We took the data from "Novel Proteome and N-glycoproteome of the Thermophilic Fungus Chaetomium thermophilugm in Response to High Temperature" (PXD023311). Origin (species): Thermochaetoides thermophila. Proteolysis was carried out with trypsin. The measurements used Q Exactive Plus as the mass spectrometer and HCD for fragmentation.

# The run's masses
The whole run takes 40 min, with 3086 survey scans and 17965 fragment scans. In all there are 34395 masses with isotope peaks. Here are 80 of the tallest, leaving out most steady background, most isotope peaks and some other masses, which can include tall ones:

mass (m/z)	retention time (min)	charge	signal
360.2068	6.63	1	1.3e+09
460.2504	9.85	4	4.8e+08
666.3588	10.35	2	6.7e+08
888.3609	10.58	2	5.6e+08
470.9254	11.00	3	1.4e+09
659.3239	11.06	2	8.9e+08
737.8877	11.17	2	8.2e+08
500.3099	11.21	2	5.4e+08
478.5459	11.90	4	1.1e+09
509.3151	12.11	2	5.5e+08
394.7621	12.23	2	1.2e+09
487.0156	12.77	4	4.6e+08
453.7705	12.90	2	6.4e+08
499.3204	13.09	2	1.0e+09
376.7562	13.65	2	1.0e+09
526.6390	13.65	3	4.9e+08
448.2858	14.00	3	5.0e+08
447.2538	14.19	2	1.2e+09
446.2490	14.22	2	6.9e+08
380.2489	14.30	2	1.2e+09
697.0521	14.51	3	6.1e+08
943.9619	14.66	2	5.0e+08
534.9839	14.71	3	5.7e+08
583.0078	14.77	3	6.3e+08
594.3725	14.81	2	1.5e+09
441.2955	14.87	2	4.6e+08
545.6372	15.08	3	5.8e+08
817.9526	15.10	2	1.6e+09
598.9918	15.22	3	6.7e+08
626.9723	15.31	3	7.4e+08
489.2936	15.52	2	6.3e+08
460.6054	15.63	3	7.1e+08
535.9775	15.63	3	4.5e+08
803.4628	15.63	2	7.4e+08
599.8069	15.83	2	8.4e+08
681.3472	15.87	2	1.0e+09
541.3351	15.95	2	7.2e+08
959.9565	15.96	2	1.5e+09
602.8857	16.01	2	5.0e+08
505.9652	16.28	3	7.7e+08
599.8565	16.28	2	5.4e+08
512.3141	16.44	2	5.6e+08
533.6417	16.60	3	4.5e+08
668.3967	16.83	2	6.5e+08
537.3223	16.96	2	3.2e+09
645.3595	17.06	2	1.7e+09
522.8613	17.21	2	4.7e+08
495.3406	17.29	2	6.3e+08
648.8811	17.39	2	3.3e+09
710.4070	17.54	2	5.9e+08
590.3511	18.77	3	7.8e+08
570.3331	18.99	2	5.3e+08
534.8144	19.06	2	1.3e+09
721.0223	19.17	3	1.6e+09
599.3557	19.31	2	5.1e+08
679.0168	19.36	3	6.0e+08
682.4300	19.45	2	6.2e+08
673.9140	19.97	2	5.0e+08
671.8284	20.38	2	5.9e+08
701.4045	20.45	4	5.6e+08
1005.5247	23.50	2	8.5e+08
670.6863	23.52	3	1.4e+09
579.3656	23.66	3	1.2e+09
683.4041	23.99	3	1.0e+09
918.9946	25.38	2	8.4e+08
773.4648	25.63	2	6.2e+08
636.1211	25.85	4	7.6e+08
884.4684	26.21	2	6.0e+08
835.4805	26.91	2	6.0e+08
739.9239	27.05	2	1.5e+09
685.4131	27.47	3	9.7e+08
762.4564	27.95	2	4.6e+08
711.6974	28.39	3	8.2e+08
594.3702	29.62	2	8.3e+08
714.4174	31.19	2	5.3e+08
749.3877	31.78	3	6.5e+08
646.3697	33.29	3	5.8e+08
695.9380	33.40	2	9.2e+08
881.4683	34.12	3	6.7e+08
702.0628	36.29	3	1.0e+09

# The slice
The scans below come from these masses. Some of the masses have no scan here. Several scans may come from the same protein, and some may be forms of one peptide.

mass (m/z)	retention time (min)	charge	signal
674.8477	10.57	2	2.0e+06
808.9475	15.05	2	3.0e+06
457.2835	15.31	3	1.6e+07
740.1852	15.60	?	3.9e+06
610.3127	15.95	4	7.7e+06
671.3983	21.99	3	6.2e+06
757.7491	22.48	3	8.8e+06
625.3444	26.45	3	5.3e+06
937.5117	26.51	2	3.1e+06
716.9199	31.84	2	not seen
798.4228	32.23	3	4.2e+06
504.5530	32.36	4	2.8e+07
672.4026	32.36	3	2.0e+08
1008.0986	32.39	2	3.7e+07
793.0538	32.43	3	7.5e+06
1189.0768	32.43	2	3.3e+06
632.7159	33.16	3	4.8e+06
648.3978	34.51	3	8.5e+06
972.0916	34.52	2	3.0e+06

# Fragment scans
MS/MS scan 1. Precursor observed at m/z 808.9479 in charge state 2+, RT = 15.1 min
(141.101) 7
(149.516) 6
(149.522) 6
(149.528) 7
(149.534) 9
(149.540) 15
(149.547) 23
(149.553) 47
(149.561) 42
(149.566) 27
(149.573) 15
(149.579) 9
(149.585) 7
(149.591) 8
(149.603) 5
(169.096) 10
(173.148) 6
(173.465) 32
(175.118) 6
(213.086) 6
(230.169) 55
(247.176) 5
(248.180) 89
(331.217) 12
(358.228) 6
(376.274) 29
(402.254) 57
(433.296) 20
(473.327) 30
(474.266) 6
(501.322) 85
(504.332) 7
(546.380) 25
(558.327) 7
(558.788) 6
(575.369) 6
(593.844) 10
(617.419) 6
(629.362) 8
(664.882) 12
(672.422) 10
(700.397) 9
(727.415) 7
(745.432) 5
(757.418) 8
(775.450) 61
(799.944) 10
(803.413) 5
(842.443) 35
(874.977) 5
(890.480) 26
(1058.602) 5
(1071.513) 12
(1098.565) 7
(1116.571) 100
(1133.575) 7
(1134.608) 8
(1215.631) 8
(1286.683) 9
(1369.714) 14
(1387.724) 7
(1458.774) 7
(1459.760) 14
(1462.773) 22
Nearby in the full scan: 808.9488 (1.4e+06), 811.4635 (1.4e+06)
Fragment matches: y1 +K[TMT6plex] 376.274, y2 +G 433.296, y3 +I 546.380, y6 +GGD 775.450, y7 +N[Deamidated] 890.480, y9 +PE 1116.571, y9(2+) 558.788, y10 +V 1215.631, y11 +A 1286.683, b1 +[TMT6plex]-T 331.217, b2 +A 402.254, b3 +V 501.322, b5 +PE 727.415, b6 +N[Deamidated] 842.443, b9 +GGD 1071.513, y9-18 1098.565, a3 473.327, prec-18(2+) 799.944, tag ion 230.169
Sequence: [TMT6plex]-TAVPEN[Deamidated]GGDIGK[TMT6plex] (99%)

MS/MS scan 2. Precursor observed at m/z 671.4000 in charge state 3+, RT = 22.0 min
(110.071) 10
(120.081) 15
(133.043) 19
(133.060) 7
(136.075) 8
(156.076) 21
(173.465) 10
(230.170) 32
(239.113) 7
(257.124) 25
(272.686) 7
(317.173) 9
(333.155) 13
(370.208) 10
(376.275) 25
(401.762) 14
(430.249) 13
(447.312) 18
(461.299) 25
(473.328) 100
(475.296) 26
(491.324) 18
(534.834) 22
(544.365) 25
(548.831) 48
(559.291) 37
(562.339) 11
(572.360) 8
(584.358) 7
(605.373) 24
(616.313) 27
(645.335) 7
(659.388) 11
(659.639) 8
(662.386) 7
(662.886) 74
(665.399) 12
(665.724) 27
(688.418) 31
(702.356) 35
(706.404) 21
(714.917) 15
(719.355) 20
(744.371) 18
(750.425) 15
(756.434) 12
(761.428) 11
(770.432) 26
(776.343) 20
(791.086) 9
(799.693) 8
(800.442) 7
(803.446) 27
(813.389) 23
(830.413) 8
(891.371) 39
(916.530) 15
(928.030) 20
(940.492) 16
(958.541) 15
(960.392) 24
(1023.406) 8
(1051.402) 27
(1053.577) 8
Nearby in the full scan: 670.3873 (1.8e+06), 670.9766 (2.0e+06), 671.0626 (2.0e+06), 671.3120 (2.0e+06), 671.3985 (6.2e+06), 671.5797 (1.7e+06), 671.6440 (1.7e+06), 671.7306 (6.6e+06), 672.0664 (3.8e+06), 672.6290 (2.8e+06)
Fragment matches: y1 +K[TMT6plex] 376.275, y2 +P 473.328, y4 +SQ 688.418, y5 +D 803.446, y6 +L 916.530, b3(2+) +[TMT6plex]-K[TMT6plex]TN 401.762, b4(2+) +F 475.296, b5(2+) +F 548.831, b6(2+) +L 605.373, b7(2+) +D 662.886, b8(2+) +S 706.404, b9(2+) +Q 770.432, y3-17 584.358, b9-18(2+) 761.428, prec-18(3+) 665.399, prec-17(3+) 665.724, immonium F 120.081, tag ion 230.170
Sequence: [TMT6plex]-K[TMT6plex]TNFFLDSQPK[TMT6plex] (90%)

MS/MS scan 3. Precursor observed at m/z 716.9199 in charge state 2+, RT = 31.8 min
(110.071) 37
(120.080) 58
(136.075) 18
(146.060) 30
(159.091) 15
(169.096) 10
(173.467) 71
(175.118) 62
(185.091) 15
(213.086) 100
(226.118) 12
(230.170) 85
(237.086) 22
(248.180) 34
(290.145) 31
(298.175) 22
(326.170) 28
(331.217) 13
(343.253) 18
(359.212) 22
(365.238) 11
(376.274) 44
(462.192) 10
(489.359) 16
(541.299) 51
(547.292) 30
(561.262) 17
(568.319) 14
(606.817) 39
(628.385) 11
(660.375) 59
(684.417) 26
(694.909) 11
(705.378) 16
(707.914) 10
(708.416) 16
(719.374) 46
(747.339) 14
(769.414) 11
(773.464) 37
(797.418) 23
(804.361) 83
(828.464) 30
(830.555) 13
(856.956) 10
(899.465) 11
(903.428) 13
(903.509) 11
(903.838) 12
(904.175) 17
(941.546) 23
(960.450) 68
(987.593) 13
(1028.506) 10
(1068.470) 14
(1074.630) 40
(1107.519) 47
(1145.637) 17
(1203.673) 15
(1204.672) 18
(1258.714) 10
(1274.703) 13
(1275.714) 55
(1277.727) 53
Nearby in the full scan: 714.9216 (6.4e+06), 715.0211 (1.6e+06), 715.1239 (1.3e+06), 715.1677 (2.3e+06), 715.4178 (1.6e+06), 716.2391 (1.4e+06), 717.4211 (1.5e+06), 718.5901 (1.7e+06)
Fragment matches: y1 +R 175.118, y7 773.464, y9 +TI 987.593, y10 +S 1074.630, b1 +[TMT6plex]-E 359.212, b3 +ST 547.292, b4 +I 660.375, b6 +PA 828.464, b7 +L 941.546, b9 +FG 1145.637, b10 +I 1258.714, a1 331.217, prec-18(2+) 707.914, immonium F 120.080, tag ion 230.170, prec-18(2+) isotope 708.416
Sequence: [TMT6plex]-ESTIPALFGIR (95%)

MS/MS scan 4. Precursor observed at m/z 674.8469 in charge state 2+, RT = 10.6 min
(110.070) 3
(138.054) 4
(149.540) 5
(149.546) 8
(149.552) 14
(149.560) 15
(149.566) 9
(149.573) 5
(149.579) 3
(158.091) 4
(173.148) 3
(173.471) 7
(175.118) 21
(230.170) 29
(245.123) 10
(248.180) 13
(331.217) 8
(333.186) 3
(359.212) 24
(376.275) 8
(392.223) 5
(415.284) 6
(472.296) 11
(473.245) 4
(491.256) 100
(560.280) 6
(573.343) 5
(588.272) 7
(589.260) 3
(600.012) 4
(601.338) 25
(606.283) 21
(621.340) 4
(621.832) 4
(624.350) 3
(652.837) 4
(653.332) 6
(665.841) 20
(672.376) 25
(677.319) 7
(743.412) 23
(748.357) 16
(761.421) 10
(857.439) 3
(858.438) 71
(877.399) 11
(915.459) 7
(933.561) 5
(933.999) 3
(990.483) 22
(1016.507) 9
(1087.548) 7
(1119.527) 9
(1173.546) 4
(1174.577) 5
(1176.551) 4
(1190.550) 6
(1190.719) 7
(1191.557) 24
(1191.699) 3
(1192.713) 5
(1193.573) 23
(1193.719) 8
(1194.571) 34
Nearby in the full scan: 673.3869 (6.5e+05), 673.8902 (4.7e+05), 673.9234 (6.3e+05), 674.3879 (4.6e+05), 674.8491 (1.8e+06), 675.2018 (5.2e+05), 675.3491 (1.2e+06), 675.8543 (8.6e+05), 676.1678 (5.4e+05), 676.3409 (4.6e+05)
Fragment matches: y1 +R 175.118, y3 +AS 333.186, y5 +GT 491.256, y6 +N[Deamidated] 606.283, y7 +A 677.319, y8 +A 748.357, y9 +E 877.399, y10 +L 990.483, b1 +[TMT6plex]-E 359.212, b2 +L 472.296, b3 +E 601.338, b4 +A 672.376, b5 +A 743.412, b6 +N[Deamidated] 858.438, b7 +G 915.459, b8 +T 1016.507, b9 +A 1087.548, b10 +S 1174.577, y1-17 158.091, y2-17 245.123, y5-18 473.245, y6-18 588.272, y6-17 589.260, a1 331.217, a3 573.343, prec-18(2+) 665.841, tag ion 230.170
Sequence: [TMT6plex]-ELEAAN[Deamidated]GTASR (99%)

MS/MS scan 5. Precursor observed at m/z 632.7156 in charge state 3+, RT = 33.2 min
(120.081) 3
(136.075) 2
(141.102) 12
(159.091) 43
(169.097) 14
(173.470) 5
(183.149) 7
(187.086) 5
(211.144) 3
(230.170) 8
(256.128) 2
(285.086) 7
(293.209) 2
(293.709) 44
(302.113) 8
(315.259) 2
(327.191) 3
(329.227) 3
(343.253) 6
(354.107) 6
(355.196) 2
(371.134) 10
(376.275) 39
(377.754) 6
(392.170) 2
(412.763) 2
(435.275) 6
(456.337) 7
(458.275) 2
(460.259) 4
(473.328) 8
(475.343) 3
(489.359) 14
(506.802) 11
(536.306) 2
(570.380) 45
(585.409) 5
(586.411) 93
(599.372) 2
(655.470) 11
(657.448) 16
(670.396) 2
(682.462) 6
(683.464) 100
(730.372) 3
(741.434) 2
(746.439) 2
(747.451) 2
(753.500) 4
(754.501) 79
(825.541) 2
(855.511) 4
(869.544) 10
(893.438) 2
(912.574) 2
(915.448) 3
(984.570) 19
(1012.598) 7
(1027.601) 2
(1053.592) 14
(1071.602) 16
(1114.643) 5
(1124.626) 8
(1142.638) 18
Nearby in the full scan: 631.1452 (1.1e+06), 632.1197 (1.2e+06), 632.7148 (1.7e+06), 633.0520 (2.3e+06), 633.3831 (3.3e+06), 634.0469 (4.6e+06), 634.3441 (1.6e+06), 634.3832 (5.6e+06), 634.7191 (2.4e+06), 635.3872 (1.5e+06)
Fragment matches: y1 +K[TMT6plex] 376.275, y2 +I 489.359, y3 +P 586.411, y3(2+) 293.709, y4 +A 657.448, y4(2+) 329.227, y5 +P 754.501, y5(2+) 377.754, y6 +A 825.541, y7 +S 912.574, y8 +D 1027.601, b1 +[TMT6plex]-I 343.253, b2 +L 456.337, b3 +N 570.380, b4 +I 683.464, b5 +W 869.544, b6 +D 984.570, b7 +S 1071.602, b8 +A 1142.638, b7-18 1053.592, b8-18 1124.626, a1 315.259, a4 655.470, a8 1114.643, int(AP-28) 141.102, int(AP) 169.097, int(PI-28) 183.149, int(PI) 211.144, int(SAP) 256.128, int(WD) 302.113, immonium W 159.091, tag ion 230.170
Sequence: [TMT6plex]-ILNIWDSAPAPIK[TMT6plex] (99%)

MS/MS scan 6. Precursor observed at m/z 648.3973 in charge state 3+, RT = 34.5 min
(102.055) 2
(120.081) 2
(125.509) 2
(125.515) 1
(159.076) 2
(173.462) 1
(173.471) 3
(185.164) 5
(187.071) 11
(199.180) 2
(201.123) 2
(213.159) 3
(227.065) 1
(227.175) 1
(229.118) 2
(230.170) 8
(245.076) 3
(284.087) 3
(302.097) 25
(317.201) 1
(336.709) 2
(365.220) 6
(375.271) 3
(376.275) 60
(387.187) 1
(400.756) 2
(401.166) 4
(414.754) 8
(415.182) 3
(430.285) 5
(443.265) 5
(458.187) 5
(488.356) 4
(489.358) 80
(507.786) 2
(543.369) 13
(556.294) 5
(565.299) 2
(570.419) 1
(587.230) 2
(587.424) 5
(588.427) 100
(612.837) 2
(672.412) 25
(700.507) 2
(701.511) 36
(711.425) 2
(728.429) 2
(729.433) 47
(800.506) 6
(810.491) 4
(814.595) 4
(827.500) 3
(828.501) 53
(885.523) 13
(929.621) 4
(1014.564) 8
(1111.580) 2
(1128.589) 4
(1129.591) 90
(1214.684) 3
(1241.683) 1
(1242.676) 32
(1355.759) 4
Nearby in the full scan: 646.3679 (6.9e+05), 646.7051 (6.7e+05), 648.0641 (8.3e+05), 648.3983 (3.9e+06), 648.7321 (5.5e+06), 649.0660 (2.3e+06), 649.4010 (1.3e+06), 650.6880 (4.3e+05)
Fragment matches: y1 +K[TMT6plex] 376.275, y2 +L 489.358, y3 +V 588.427, y4 +I 701.511, y5 +L 814.595, y6 +D 929.621, b1 +[TMT6plex]-S 317.201, b2 +L 430.285, b3 +L 543.369, b4 +E 672.412, b5 +G 729.433, b6 +V 828.501, b7 +G 885.523, b8 +E 1014.564, b9 +D 1129.591, b10 +L 1242.676, b11 +I 1355.759, y3-18 570.419, b5-18 711.425, b6-18 810.491, b9-18 1111.580, a6 800.506, a10 1214.684, int(EG-28) 159.076, int(IV-28) 185.164, int(EG) 187.071, int(LL-28) 199.180, int(DL-28) 201.123, int(IV) 213.159, int(ED-18) 227.065, int(LL) 227.175, int(DL) 229.118, int(ED) 245.076, int(GED-18) 284.087, int(GED) 302.097, int(VGED) 401.166, int(GEDL) 415.182, immonium E 102.055, tag ion 230.170
Sequence: [TMT6plex]-SLLEGVGEDLIVLK[TMT6plex] (99%)

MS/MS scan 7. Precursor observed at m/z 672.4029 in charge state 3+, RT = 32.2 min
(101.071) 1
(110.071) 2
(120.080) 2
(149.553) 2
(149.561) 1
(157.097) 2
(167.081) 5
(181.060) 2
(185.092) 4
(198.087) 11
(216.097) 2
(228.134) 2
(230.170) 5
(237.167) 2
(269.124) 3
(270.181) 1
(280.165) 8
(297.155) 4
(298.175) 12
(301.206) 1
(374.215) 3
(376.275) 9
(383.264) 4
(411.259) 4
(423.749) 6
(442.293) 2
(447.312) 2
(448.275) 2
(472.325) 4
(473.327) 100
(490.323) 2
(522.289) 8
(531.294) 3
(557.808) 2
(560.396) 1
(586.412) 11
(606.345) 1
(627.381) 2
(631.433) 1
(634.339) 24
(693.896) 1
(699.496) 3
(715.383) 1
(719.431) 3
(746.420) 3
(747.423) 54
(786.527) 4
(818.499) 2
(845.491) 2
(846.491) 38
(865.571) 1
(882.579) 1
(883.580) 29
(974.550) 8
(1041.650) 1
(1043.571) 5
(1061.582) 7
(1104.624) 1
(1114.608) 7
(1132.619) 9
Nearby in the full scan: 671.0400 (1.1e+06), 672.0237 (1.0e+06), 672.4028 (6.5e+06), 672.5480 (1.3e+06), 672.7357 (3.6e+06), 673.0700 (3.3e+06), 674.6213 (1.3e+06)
Fragment matches: y1 +K[TMT6plex] 376.275, y2 +P 473.327, y2(2+) 237.167, y3 +I 586.412, y4 +L 699.496, y5 +S 786.527, y6 +P 883.580, y6(2+) 442.293, y8 +SA 1041.650, b1 +[TMT6plex]-A 301.206, b2 +F 448.275, b4 +GE 634.339, b5 +L 747.423, b6 +V 846.491, b7 +Q 974.550, b8 +S 1061.582, b9 +A 1132.619, y6-18 865.571, b8-18 1043.571, b9-18 1114.608, a4 606.345, a5 719.431, a6 818.499, a9 1104.624, int(PS-28) 157.097, int(PS-18) 167.081, int(PS) 185.092, int(QS-18) 198.087, int(QS) 216.097, int(VQ) 228.134, int(PSL-18) 280.165, int(PSL) 298.175, int(PSLI) 411.259, immonium Q 101.071, immonium F 120.080, tag ion 230.170
Sequence: [TMT6plex]-AFGELVQSAPSLIPK[TMT6plex] (99%)

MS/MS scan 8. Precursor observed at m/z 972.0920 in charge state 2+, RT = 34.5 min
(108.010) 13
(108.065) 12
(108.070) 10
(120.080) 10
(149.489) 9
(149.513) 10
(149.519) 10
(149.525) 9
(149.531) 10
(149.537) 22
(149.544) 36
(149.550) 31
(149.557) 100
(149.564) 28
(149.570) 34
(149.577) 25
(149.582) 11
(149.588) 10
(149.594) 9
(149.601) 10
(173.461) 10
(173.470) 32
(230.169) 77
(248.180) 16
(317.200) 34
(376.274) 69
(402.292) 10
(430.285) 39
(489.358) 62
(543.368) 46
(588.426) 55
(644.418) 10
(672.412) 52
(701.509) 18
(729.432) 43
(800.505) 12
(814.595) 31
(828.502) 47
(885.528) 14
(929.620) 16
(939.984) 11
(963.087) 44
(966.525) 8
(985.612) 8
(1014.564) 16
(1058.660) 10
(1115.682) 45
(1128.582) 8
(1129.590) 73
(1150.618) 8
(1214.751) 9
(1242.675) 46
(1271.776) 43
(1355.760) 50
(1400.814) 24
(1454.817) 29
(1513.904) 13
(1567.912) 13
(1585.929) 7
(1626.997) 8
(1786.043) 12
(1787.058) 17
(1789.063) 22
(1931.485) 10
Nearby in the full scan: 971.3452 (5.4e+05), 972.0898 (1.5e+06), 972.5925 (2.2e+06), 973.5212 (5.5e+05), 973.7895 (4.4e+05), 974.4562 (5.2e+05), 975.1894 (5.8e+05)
Same neutral mass as scan 6, in a different charge state and at about the same time. Shared peaks include that scan's b10, b11, y1, y2, y3, y4, y5 and y6.
Fragment matches: y1 +K[TMT6plex] 376.274, y2 +L 489.358, y3 +V 588.426, y4 +I 701.509, y5 +L 814.595, y6 +D 929.620, y7 +E 1058.660, y8 +G 1115.682, y9 +V 1214.751, y10 +G 1271.776, y11 +E 1400.814, y12 +L 1513.904, b1 +[TMT6plex]-S 317.200, b2 +L 430.285, b3 +L 543.368, b4 +E 672.412, b5 +G 729.432, b6 +V 828.502, b7 +G 885.528, b8 +E 1014.564, b9 +D 1129.590, b10 +L 1242.675, b11 +I 1355.760, b12 +V 1454.817, b13 +L 1567.912, a2 402.292, a4 644.418, a6 800.505, prec-18(2+) 963.087, tag ion 230.169
Sequence: [TMT6plex]-SLLEGVGEDLIVLK[TMT6plex] (99%)

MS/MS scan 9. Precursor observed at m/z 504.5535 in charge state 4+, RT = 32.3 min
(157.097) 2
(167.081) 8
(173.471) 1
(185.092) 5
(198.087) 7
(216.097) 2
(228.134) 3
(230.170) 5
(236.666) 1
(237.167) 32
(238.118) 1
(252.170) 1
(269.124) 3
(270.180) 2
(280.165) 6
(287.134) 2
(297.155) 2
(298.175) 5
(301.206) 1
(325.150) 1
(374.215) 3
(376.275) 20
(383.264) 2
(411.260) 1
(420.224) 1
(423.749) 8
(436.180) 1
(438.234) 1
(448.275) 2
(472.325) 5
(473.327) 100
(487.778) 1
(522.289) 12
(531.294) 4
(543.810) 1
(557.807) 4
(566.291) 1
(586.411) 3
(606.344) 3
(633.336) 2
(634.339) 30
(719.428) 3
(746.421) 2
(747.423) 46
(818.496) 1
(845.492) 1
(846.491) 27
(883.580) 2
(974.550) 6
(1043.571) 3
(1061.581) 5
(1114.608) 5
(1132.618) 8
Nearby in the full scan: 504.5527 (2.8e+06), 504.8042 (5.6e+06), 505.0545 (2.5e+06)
The same neutral mass as scan 7, in a different charge state and at about the same time. Shared peaks include that scan's b7, b8, b9, y1, y2, y2(2+), y3 and y6.
Fragment matches: y1 +K[TMT6plex] 376.275, y2 +P 473.327, y2(2+) 237.167, y3 +I 586.411, y6 +PSL 883.580, b1 +[TMT6plex]-A 301.206, b2 +F 448.275, b4 +GE 634.339, b5 +L 747.423, b6 +V 846.491, b7 +Q 974.550, b8 +S 1061.581, b9 +A 1132.618, b8-18 1043.571, b9-18 1114.608, a4 606.344, a5 719.428, a6 818.496, int(PS-28) 157.097, int(PS-18) 167.081, int(PS) 185.092, int(QS-18) 198.087, int(QS) 216.097, int(VQ) 228.134, int(QSA-18) 269.124, int(PSL-18) 280.165, int(QSA) 287.134, int(PSL) 298.175, int(PSLI) 411.260, tag ion 230.170
Sequence: [TMT6plex]-AFGELVQSAPSLIPK[TMT6plex] (99%)

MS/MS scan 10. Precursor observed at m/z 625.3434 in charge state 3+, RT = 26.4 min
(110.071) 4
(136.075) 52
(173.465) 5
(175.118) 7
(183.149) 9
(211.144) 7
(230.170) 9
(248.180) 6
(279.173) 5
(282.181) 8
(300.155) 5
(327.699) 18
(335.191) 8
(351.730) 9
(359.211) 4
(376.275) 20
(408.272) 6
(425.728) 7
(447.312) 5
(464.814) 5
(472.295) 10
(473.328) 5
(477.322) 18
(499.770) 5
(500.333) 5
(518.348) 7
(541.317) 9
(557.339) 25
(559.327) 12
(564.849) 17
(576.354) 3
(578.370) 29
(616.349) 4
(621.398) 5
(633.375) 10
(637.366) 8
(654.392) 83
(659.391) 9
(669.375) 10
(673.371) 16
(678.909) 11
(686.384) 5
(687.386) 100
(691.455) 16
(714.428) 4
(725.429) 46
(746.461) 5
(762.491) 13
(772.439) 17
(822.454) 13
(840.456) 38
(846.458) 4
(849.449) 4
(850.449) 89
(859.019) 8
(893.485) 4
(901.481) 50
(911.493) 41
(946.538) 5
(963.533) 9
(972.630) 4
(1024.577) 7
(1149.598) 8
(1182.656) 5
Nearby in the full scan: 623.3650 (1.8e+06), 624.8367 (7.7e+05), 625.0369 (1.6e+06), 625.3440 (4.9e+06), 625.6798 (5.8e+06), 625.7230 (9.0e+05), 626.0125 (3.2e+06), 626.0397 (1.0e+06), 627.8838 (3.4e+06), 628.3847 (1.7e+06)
Fragment matches: y1 +R 175.118, y5 557.339, y5(2+) 279.173, y6 +P 654.392, y6(2+) 327.699, y7 +A 725.429, y8 +D 840.456, y9 +A 911.493, y10 +L 1024.577, b1 +[TMT6plex]-E 359.211, b2 +L 472.295, b3 +S 559.327, b4 +Q 687.386, b5 +Y 850.449, b6 +L 963.533, b8 +AD 1149.598, y6-17 637.366, y9-18 893.485, b3-18 541.317, b4-18 669.375, a4 659.391, a5 822.454, int(LAD) 300.155, immonium Y 136.075, tag ion 230.170
Sequence: [TMT6plex]-ELSQYLADAPPSVVR (99%)

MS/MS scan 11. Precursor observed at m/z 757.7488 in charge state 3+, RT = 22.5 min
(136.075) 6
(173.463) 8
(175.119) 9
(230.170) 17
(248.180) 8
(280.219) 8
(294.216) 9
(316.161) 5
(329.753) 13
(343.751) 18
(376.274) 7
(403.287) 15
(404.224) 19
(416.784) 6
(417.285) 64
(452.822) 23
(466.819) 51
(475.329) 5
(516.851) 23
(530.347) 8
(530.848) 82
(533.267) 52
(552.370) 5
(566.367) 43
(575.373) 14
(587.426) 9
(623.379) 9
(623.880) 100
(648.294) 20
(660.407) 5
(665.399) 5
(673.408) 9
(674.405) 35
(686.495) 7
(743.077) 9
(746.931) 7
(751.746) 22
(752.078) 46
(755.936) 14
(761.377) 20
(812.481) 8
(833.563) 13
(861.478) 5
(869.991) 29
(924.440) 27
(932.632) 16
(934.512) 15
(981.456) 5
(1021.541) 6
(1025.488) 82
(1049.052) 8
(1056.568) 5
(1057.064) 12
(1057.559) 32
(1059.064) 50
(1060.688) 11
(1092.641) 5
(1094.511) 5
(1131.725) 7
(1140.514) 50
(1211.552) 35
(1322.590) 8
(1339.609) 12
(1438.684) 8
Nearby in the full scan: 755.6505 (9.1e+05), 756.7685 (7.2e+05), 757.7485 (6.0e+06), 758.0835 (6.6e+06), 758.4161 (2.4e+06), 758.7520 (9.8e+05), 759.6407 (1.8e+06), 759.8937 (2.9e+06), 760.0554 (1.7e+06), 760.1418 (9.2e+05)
Fragment matches: y1 +R 175.119, y4 +ATG 404.224, y5 +E 533.267, y6 +D 648.294, y7 +L 761.377, y8 +Y 924.440, y9 +T 1025.488, y10 +N[Deamidated] 1140.514, y11 +A 1211.552, y12 +Q 1339.609, y13 +V 1438.684, b1 +[TMT6plex]-K[TMT6plex] 587.426, b1(2+) 294.216, b2 +V 686.495, b2(2+) 343.751, b3 +F 833.563, b3(2+) 417.285, b4 +V 932.632, b4(2+) 466.819, b5 +Q 1060.688, b5(2+) 530.848, b6 +A 1131.725, b6(2+) 566.367, b7(2+) +N[Deamidated] 623.880, b8(2+) +T 674.405, b9(2+) +Y 755.936, b10(2+) +L 812.481, b11(2+) +D 869.991, b12(2+) +E 934.512, y3-17 316.161, y12-17 1322.590, b8-18(2+) 665.399, b9-18(2+) 746.931, b11-17(2+) 861.478, prec-18(3+) 751.746, prec-17(3+) 752.078, immonium Y 136.075, tag ion 230.170
Sequence: [TMT6plex]-K[TMT6plex]VFVQAN[Deamidated]TYLDEATGR (99%)

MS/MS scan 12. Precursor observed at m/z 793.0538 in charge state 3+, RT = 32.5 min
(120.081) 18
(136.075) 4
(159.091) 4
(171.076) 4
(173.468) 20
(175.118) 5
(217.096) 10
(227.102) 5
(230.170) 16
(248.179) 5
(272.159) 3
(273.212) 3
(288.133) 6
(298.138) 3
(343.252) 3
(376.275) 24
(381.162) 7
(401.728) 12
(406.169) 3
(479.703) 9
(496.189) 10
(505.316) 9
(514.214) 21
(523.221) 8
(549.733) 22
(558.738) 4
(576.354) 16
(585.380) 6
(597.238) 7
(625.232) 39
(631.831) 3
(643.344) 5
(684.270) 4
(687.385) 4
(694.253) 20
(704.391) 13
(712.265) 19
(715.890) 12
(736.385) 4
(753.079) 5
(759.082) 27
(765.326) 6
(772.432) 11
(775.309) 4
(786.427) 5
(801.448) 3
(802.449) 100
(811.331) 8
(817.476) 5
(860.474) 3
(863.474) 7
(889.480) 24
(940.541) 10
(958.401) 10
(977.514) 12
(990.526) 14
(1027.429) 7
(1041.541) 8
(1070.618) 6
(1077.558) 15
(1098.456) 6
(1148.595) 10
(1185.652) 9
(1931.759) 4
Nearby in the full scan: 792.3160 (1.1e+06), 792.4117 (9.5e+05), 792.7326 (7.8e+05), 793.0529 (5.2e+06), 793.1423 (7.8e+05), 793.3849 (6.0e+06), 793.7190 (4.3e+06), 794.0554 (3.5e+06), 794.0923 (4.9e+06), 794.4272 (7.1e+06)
Fragment matches: y1 +K[TMT6plex] 376.275, y2 +E 505.316, y3 +A 576.354, y5 +PE 802.449, y5(2+) 401.728, y6 +S 889.480, y7 +T 990.526, y8 +S 1077.558, y9 +A 1148.595, b1 +[TMT6plex]-C[Trioxidation] 381.162, b2 +D 496.189, b3 +E 625.232, b4 +S 712.265, b5 +V 811.331, b6 +F 958.401, y4-18 687.385, b4-18 694.253, b7-18 1027.429, b8-18 1098.456, a3 597.238, a4 684.270, int(PE) 227.102, int(SAL) 272.159, int(PEA) 298.138, immonium F 120.081, tag ion 230.170
Sequence: [TMT6plex]-C[Trioxidation]DESVFSALASTSPEAEK[TMT6plex] (90%)

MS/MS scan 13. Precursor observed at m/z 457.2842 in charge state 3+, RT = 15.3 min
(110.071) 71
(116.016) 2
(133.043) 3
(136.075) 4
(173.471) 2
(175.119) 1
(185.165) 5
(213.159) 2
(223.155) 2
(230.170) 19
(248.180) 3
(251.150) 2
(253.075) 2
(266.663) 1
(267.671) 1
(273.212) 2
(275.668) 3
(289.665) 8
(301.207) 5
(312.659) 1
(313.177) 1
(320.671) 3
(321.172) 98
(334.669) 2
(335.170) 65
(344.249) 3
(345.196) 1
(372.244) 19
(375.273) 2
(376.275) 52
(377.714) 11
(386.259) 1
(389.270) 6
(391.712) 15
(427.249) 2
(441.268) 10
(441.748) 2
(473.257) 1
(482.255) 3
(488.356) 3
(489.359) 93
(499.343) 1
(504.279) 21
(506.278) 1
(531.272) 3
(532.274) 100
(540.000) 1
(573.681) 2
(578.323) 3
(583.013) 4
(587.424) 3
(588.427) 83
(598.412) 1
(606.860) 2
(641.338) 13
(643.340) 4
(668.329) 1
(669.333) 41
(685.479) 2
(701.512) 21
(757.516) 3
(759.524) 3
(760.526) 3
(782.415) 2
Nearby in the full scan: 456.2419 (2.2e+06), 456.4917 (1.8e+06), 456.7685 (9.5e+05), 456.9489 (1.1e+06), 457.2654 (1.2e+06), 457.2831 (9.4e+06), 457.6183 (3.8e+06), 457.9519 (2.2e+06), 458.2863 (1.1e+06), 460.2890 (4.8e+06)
Fragment matches: y1 +K[TMT6plex] 376.275, y2 +L 489.359, y3 +V 588.427, y4 +L 701.512, b1 +[TMT6plex]-A 301.207, b2 +A 372.244, b3 +C[Carbamidomethyl] 532.274, b4 +H 669.333, b4(2+) 335.170, b5 +L 782.415, b5(2+) 391.712, a1 273.212, a2 344.249, a3 504.279, a4 641.338, int(LV-28) 185.165, int(LV) 213.159, int(HL-28) 223.155, int(HL) 251.150, immonium H 110.071, immonium C(cam) 133.043, tag ion 230.170
Sequence: [TMT6plex]-AAC[Carbamidomethyl]HLVLK[TMT6plex] (99%)

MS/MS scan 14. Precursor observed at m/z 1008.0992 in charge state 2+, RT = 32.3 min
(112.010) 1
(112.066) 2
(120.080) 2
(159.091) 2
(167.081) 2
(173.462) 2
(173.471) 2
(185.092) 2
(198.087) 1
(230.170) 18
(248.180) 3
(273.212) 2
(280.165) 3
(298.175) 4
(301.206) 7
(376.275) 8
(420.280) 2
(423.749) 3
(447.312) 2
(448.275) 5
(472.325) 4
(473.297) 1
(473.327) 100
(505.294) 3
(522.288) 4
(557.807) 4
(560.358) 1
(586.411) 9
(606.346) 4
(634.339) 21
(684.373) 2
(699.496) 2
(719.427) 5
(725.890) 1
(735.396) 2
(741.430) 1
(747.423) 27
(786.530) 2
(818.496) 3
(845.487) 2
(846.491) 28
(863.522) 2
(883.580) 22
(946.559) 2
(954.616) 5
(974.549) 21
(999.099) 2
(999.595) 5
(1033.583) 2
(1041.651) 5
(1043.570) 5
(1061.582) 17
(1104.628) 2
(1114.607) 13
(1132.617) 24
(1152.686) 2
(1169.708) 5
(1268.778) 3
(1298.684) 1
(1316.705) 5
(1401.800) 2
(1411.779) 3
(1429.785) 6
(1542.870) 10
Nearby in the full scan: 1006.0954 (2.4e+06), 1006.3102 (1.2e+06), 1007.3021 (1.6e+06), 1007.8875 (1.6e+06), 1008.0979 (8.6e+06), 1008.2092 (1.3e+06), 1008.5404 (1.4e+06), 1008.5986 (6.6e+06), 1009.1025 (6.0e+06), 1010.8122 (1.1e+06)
Same neutral mass as scan 9, at another charge and at about the same time. Recurring here: scan 9's b6, b7, b8, b9, y1, y2, y3 and y6.
Fragment matches: y1 +K[TMT6plex] 376.275, y2 +P 473.327, y3 +I 586.411, y4 +L 699.496, y5 +S 786.530, y6 +P 883.580, y7 +A 954.616, y8 +S 1041.651, y9 +Q 1169.708, y10 +V 1268.778, b1 +[TMT6plex]-A 301.206, b2 +F 448.275, b3 +G 505.294, b4 +E 634.339, b5 +L 747.423, b6 +V 846.491, b7 +Q 974.549, b8 +S 1061.582, b9 +A 1132.617, b11 +PS 1316.705, b12 +L 1429.785, b13 +I 1542.870, y9-17 1152.686, b8-18 1043.570, b9-18 1114.607, b11-18 1298.684, b12-18 1411.779, a1 273.212, a2 420.280, a4 606.346, a5 719.427, a6 818.496, a7 946.559, a8 1033.583, a9 1104.628, a12 1401.800, prec-18(2+) 999.099, prec-17(2+) 999.595, int(PS-18) 167.081, int(PS) 185.092, int(PSL-18) 280.165, int(PSL) 298.175, immonium F 120.080, tag ion 230.170
Sequence: [TMT6plex]-AFGELVQSAPSLIPK[TMT6plex] (99%)

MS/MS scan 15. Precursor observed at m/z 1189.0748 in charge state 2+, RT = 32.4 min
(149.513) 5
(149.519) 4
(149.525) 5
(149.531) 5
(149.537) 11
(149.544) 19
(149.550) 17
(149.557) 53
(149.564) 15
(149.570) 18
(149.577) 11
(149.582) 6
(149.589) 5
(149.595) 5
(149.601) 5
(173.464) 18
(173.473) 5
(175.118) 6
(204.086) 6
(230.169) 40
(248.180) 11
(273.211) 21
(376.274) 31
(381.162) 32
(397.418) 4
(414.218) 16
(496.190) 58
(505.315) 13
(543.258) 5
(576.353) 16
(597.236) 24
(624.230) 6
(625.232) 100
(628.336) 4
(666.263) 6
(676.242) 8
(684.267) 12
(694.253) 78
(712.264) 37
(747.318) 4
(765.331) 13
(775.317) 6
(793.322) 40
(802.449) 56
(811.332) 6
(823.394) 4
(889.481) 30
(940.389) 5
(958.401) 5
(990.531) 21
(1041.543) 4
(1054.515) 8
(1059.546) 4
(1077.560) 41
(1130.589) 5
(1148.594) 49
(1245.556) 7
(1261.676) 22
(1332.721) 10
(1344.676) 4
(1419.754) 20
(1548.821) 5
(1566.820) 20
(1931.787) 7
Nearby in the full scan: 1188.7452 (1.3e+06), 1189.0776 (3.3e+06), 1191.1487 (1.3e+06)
Same neutral mass as scan 12, in a different charge state and at about the same time. Shared peaks include that scan's y1, y2, y3, y5, y6, y7, y8 and y9.
Fragment matches: y1 +K[TMT6plex] 376.274, y2 +E 505.315, y3 +A 576.353, y5 +PE 802.449, y6 +S 889.481, y7 +T 990.531, y8 +S 1077.560, y9 +A 1148.594, y10 +L 1261.676, y11 +A 1332.721, y12 +S 1419.754, y13 +F 1566.820, b1 +[TMT6plex]-C[Trioxidation] 381.162, b2 +D 496.190, b3 +E 625.232, b4 +S 712.264, b5 +V 811.332, b6 +F 958.401, y8-18 1059.546, y9-18 1130.589, y13-18 1548.821, b4-18 694.253, b5-18 793.322, b6-18 940.389, a3 597.236, a4 684.267, tag ion 230.169
Sequence: [TMT6plex]-C[Trioxidation]DESVFSALASTSPEAEK[TMT6plex] (90%)

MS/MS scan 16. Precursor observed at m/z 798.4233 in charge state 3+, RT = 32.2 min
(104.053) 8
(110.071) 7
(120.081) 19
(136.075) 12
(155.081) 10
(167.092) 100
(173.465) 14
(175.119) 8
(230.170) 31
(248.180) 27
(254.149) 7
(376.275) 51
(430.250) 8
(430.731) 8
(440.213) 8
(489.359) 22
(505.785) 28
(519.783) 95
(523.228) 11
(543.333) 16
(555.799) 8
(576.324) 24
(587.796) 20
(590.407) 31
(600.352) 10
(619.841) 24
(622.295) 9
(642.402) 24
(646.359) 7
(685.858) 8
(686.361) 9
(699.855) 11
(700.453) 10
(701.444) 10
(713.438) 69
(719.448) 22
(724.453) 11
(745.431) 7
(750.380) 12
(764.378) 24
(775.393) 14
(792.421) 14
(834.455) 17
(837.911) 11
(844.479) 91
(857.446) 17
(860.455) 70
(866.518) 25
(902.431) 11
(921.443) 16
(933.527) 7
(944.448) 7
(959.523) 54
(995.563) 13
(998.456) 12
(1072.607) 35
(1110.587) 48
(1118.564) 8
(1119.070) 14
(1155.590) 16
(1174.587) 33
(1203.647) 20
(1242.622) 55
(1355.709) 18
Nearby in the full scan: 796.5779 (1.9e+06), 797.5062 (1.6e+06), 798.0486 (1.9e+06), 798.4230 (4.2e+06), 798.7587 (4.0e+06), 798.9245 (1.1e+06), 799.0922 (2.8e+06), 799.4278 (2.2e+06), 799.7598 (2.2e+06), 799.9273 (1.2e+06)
Fragment matches: y1 +K[TMT6plex] 376.275, y2 +L 489.359, y3 +T 590.407, y4 +E 719.448, y5 +F 866.518, y6 +E 995.563, y7 +C[Carbamidomethyl] 1155.590, y8 +S 1242.622, y9 +L 1355.709, y10(2+) +H[Carbamidomethyl] 775.393, b2 +[TMT6plex]-AE 430.250, b3 +L 543.333, b4 +V 642.402, b5 +A 713.438, b6 +M 844.479, b7(2+) +H[Carbamidomethyl] 519.783, b8(2+) +L 576.324, b9(2+) +S 619.841, b10(2+) +C[Carbamidomethyl] 699.855, b11(2+) +E 764.378, b12(2+) +F 837.911, b13(2+) +E 902.431, y4-18 701.444, prec-18(3+) 792.421, immonium M 104.053, immonium H 110.071, immonium F 120.081, tag ion 230.170
Sequence: [TMT6plex]-AELVAMH[Carbamidomethyl]LSC[Carbamidomethyl]EFETLK[TMT6plex] (90%)

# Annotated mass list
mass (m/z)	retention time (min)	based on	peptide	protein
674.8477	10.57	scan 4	[TMT6plex]-ELEAAN[Deamidated]GTASR	Dipeptidyl peptidase 3 (G0S0D1)
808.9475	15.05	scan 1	[TMT6plex]-TAVPEN[Deamidated]GGDIGK[TMT6plex]	Dipeptidyl peptidase 3 (G0S0D1)
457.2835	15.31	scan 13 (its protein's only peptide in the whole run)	[TMT6plex]-AAC[Carbamidomethyl]HLVLK[TMT6plex]	Cns1/TTC4 wheel domain-containing protein (G0S8N2) (rests on one peptide)
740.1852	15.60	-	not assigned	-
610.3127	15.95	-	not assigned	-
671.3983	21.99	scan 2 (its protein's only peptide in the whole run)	[TMT6plex]-K[TMT6plex]TNFFLDSQPK[TMT6plex]	Uncharacterized protein (G0S6S5) (rests on one peptide)
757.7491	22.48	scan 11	[TMT6plex]-K[TMT6plex]VFVQAN[Deamidated]TYLDEATGR	Dipeptidyl peptidase 3 (G0S0D1)
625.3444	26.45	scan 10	[TMT6plex]-ELSQYLADAPPSVVR	Dipeptidyl peptidase 3 (G0S0D1)
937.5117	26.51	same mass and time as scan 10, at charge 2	[TMT6plex]-ELSQYLADAPPSVVR	Dipeptidyl peptidase 3 (G0S0D1)
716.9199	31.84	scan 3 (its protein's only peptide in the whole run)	[TMT6plex]-ESTIPALFGIR	CRIB domain-containing protein (G0S529) (rests on one peptide)
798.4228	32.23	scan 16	[TMT6plex]-AELVAMH[Carbamidomethyl]LSC[Carbamidomethyl]EFETLK[TMT6plex]	Dipeptidyl peptidase 3 (G0S0D1)
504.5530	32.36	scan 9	[TMT6plex]-AFGELVQSAPSLIPK[TMT6plex]	Dipeptidyl peptidase 3 (G0S0D1)
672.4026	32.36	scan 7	[TMT6plex]-AFGELVQSAPSLIPK[TMT6plex]	Dipeptidyl peptidase 3 (G0S0D1)
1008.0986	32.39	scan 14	[TMT6plex]-AFGELVQSAPSLIPK[TMT6plex]	Dipeptidyl peptidase 3 (G0S0D1)
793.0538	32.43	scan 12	[TMT6plex]-C[Trioxidation]DESVFSALASTSPEAEK[TMT6plex]	Dipeptidyl peptidase 3 (G0S0D1)
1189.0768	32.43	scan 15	[TMT6plex]-C[Trioxidation]DESVFSALASTSPEAEK[TMT6plex]	Dipeptidyl peptidase 3 (G0S0D1)
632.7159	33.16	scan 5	[TMT6plex]-ILNIWDSAPAPIK[TMT6plex]	Putative cleavage and polyadenylation protein (G0SHT0)
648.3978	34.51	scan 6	[TMT6plex]-SLLEGVGEDLIVLK[TMT6plex]	Putative cleavage and polyadenylation protein (G0SHT0)
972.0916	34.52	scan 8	[TMT6plex]-SLLEGVGEDLIVLK[TMT6plex]	Putative cleavage and polyadenylation protein (G0SHT0)

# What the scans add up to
- Scans 1, 4, 7, 9, 10, 11, 12, 14, 15 and 16: 7 peptides of Dipeptidyl peptidase 3 (CTHT_0009590, G0S0D1, Chaetomium thermophilum). These scans cover residues 5-19, 120-137, 216-227, 341-355, 509-524, 670-685 and 706-716 of its 717 residues.
- Scans 5, 6 and 8: 2 peptides of Putative cleavage and polyadenylation protein (CTHT_0073250, G0SHT0, Chaetomium thermophilum). These scans cover residues 103-116 and 153-165 of its 753 residues.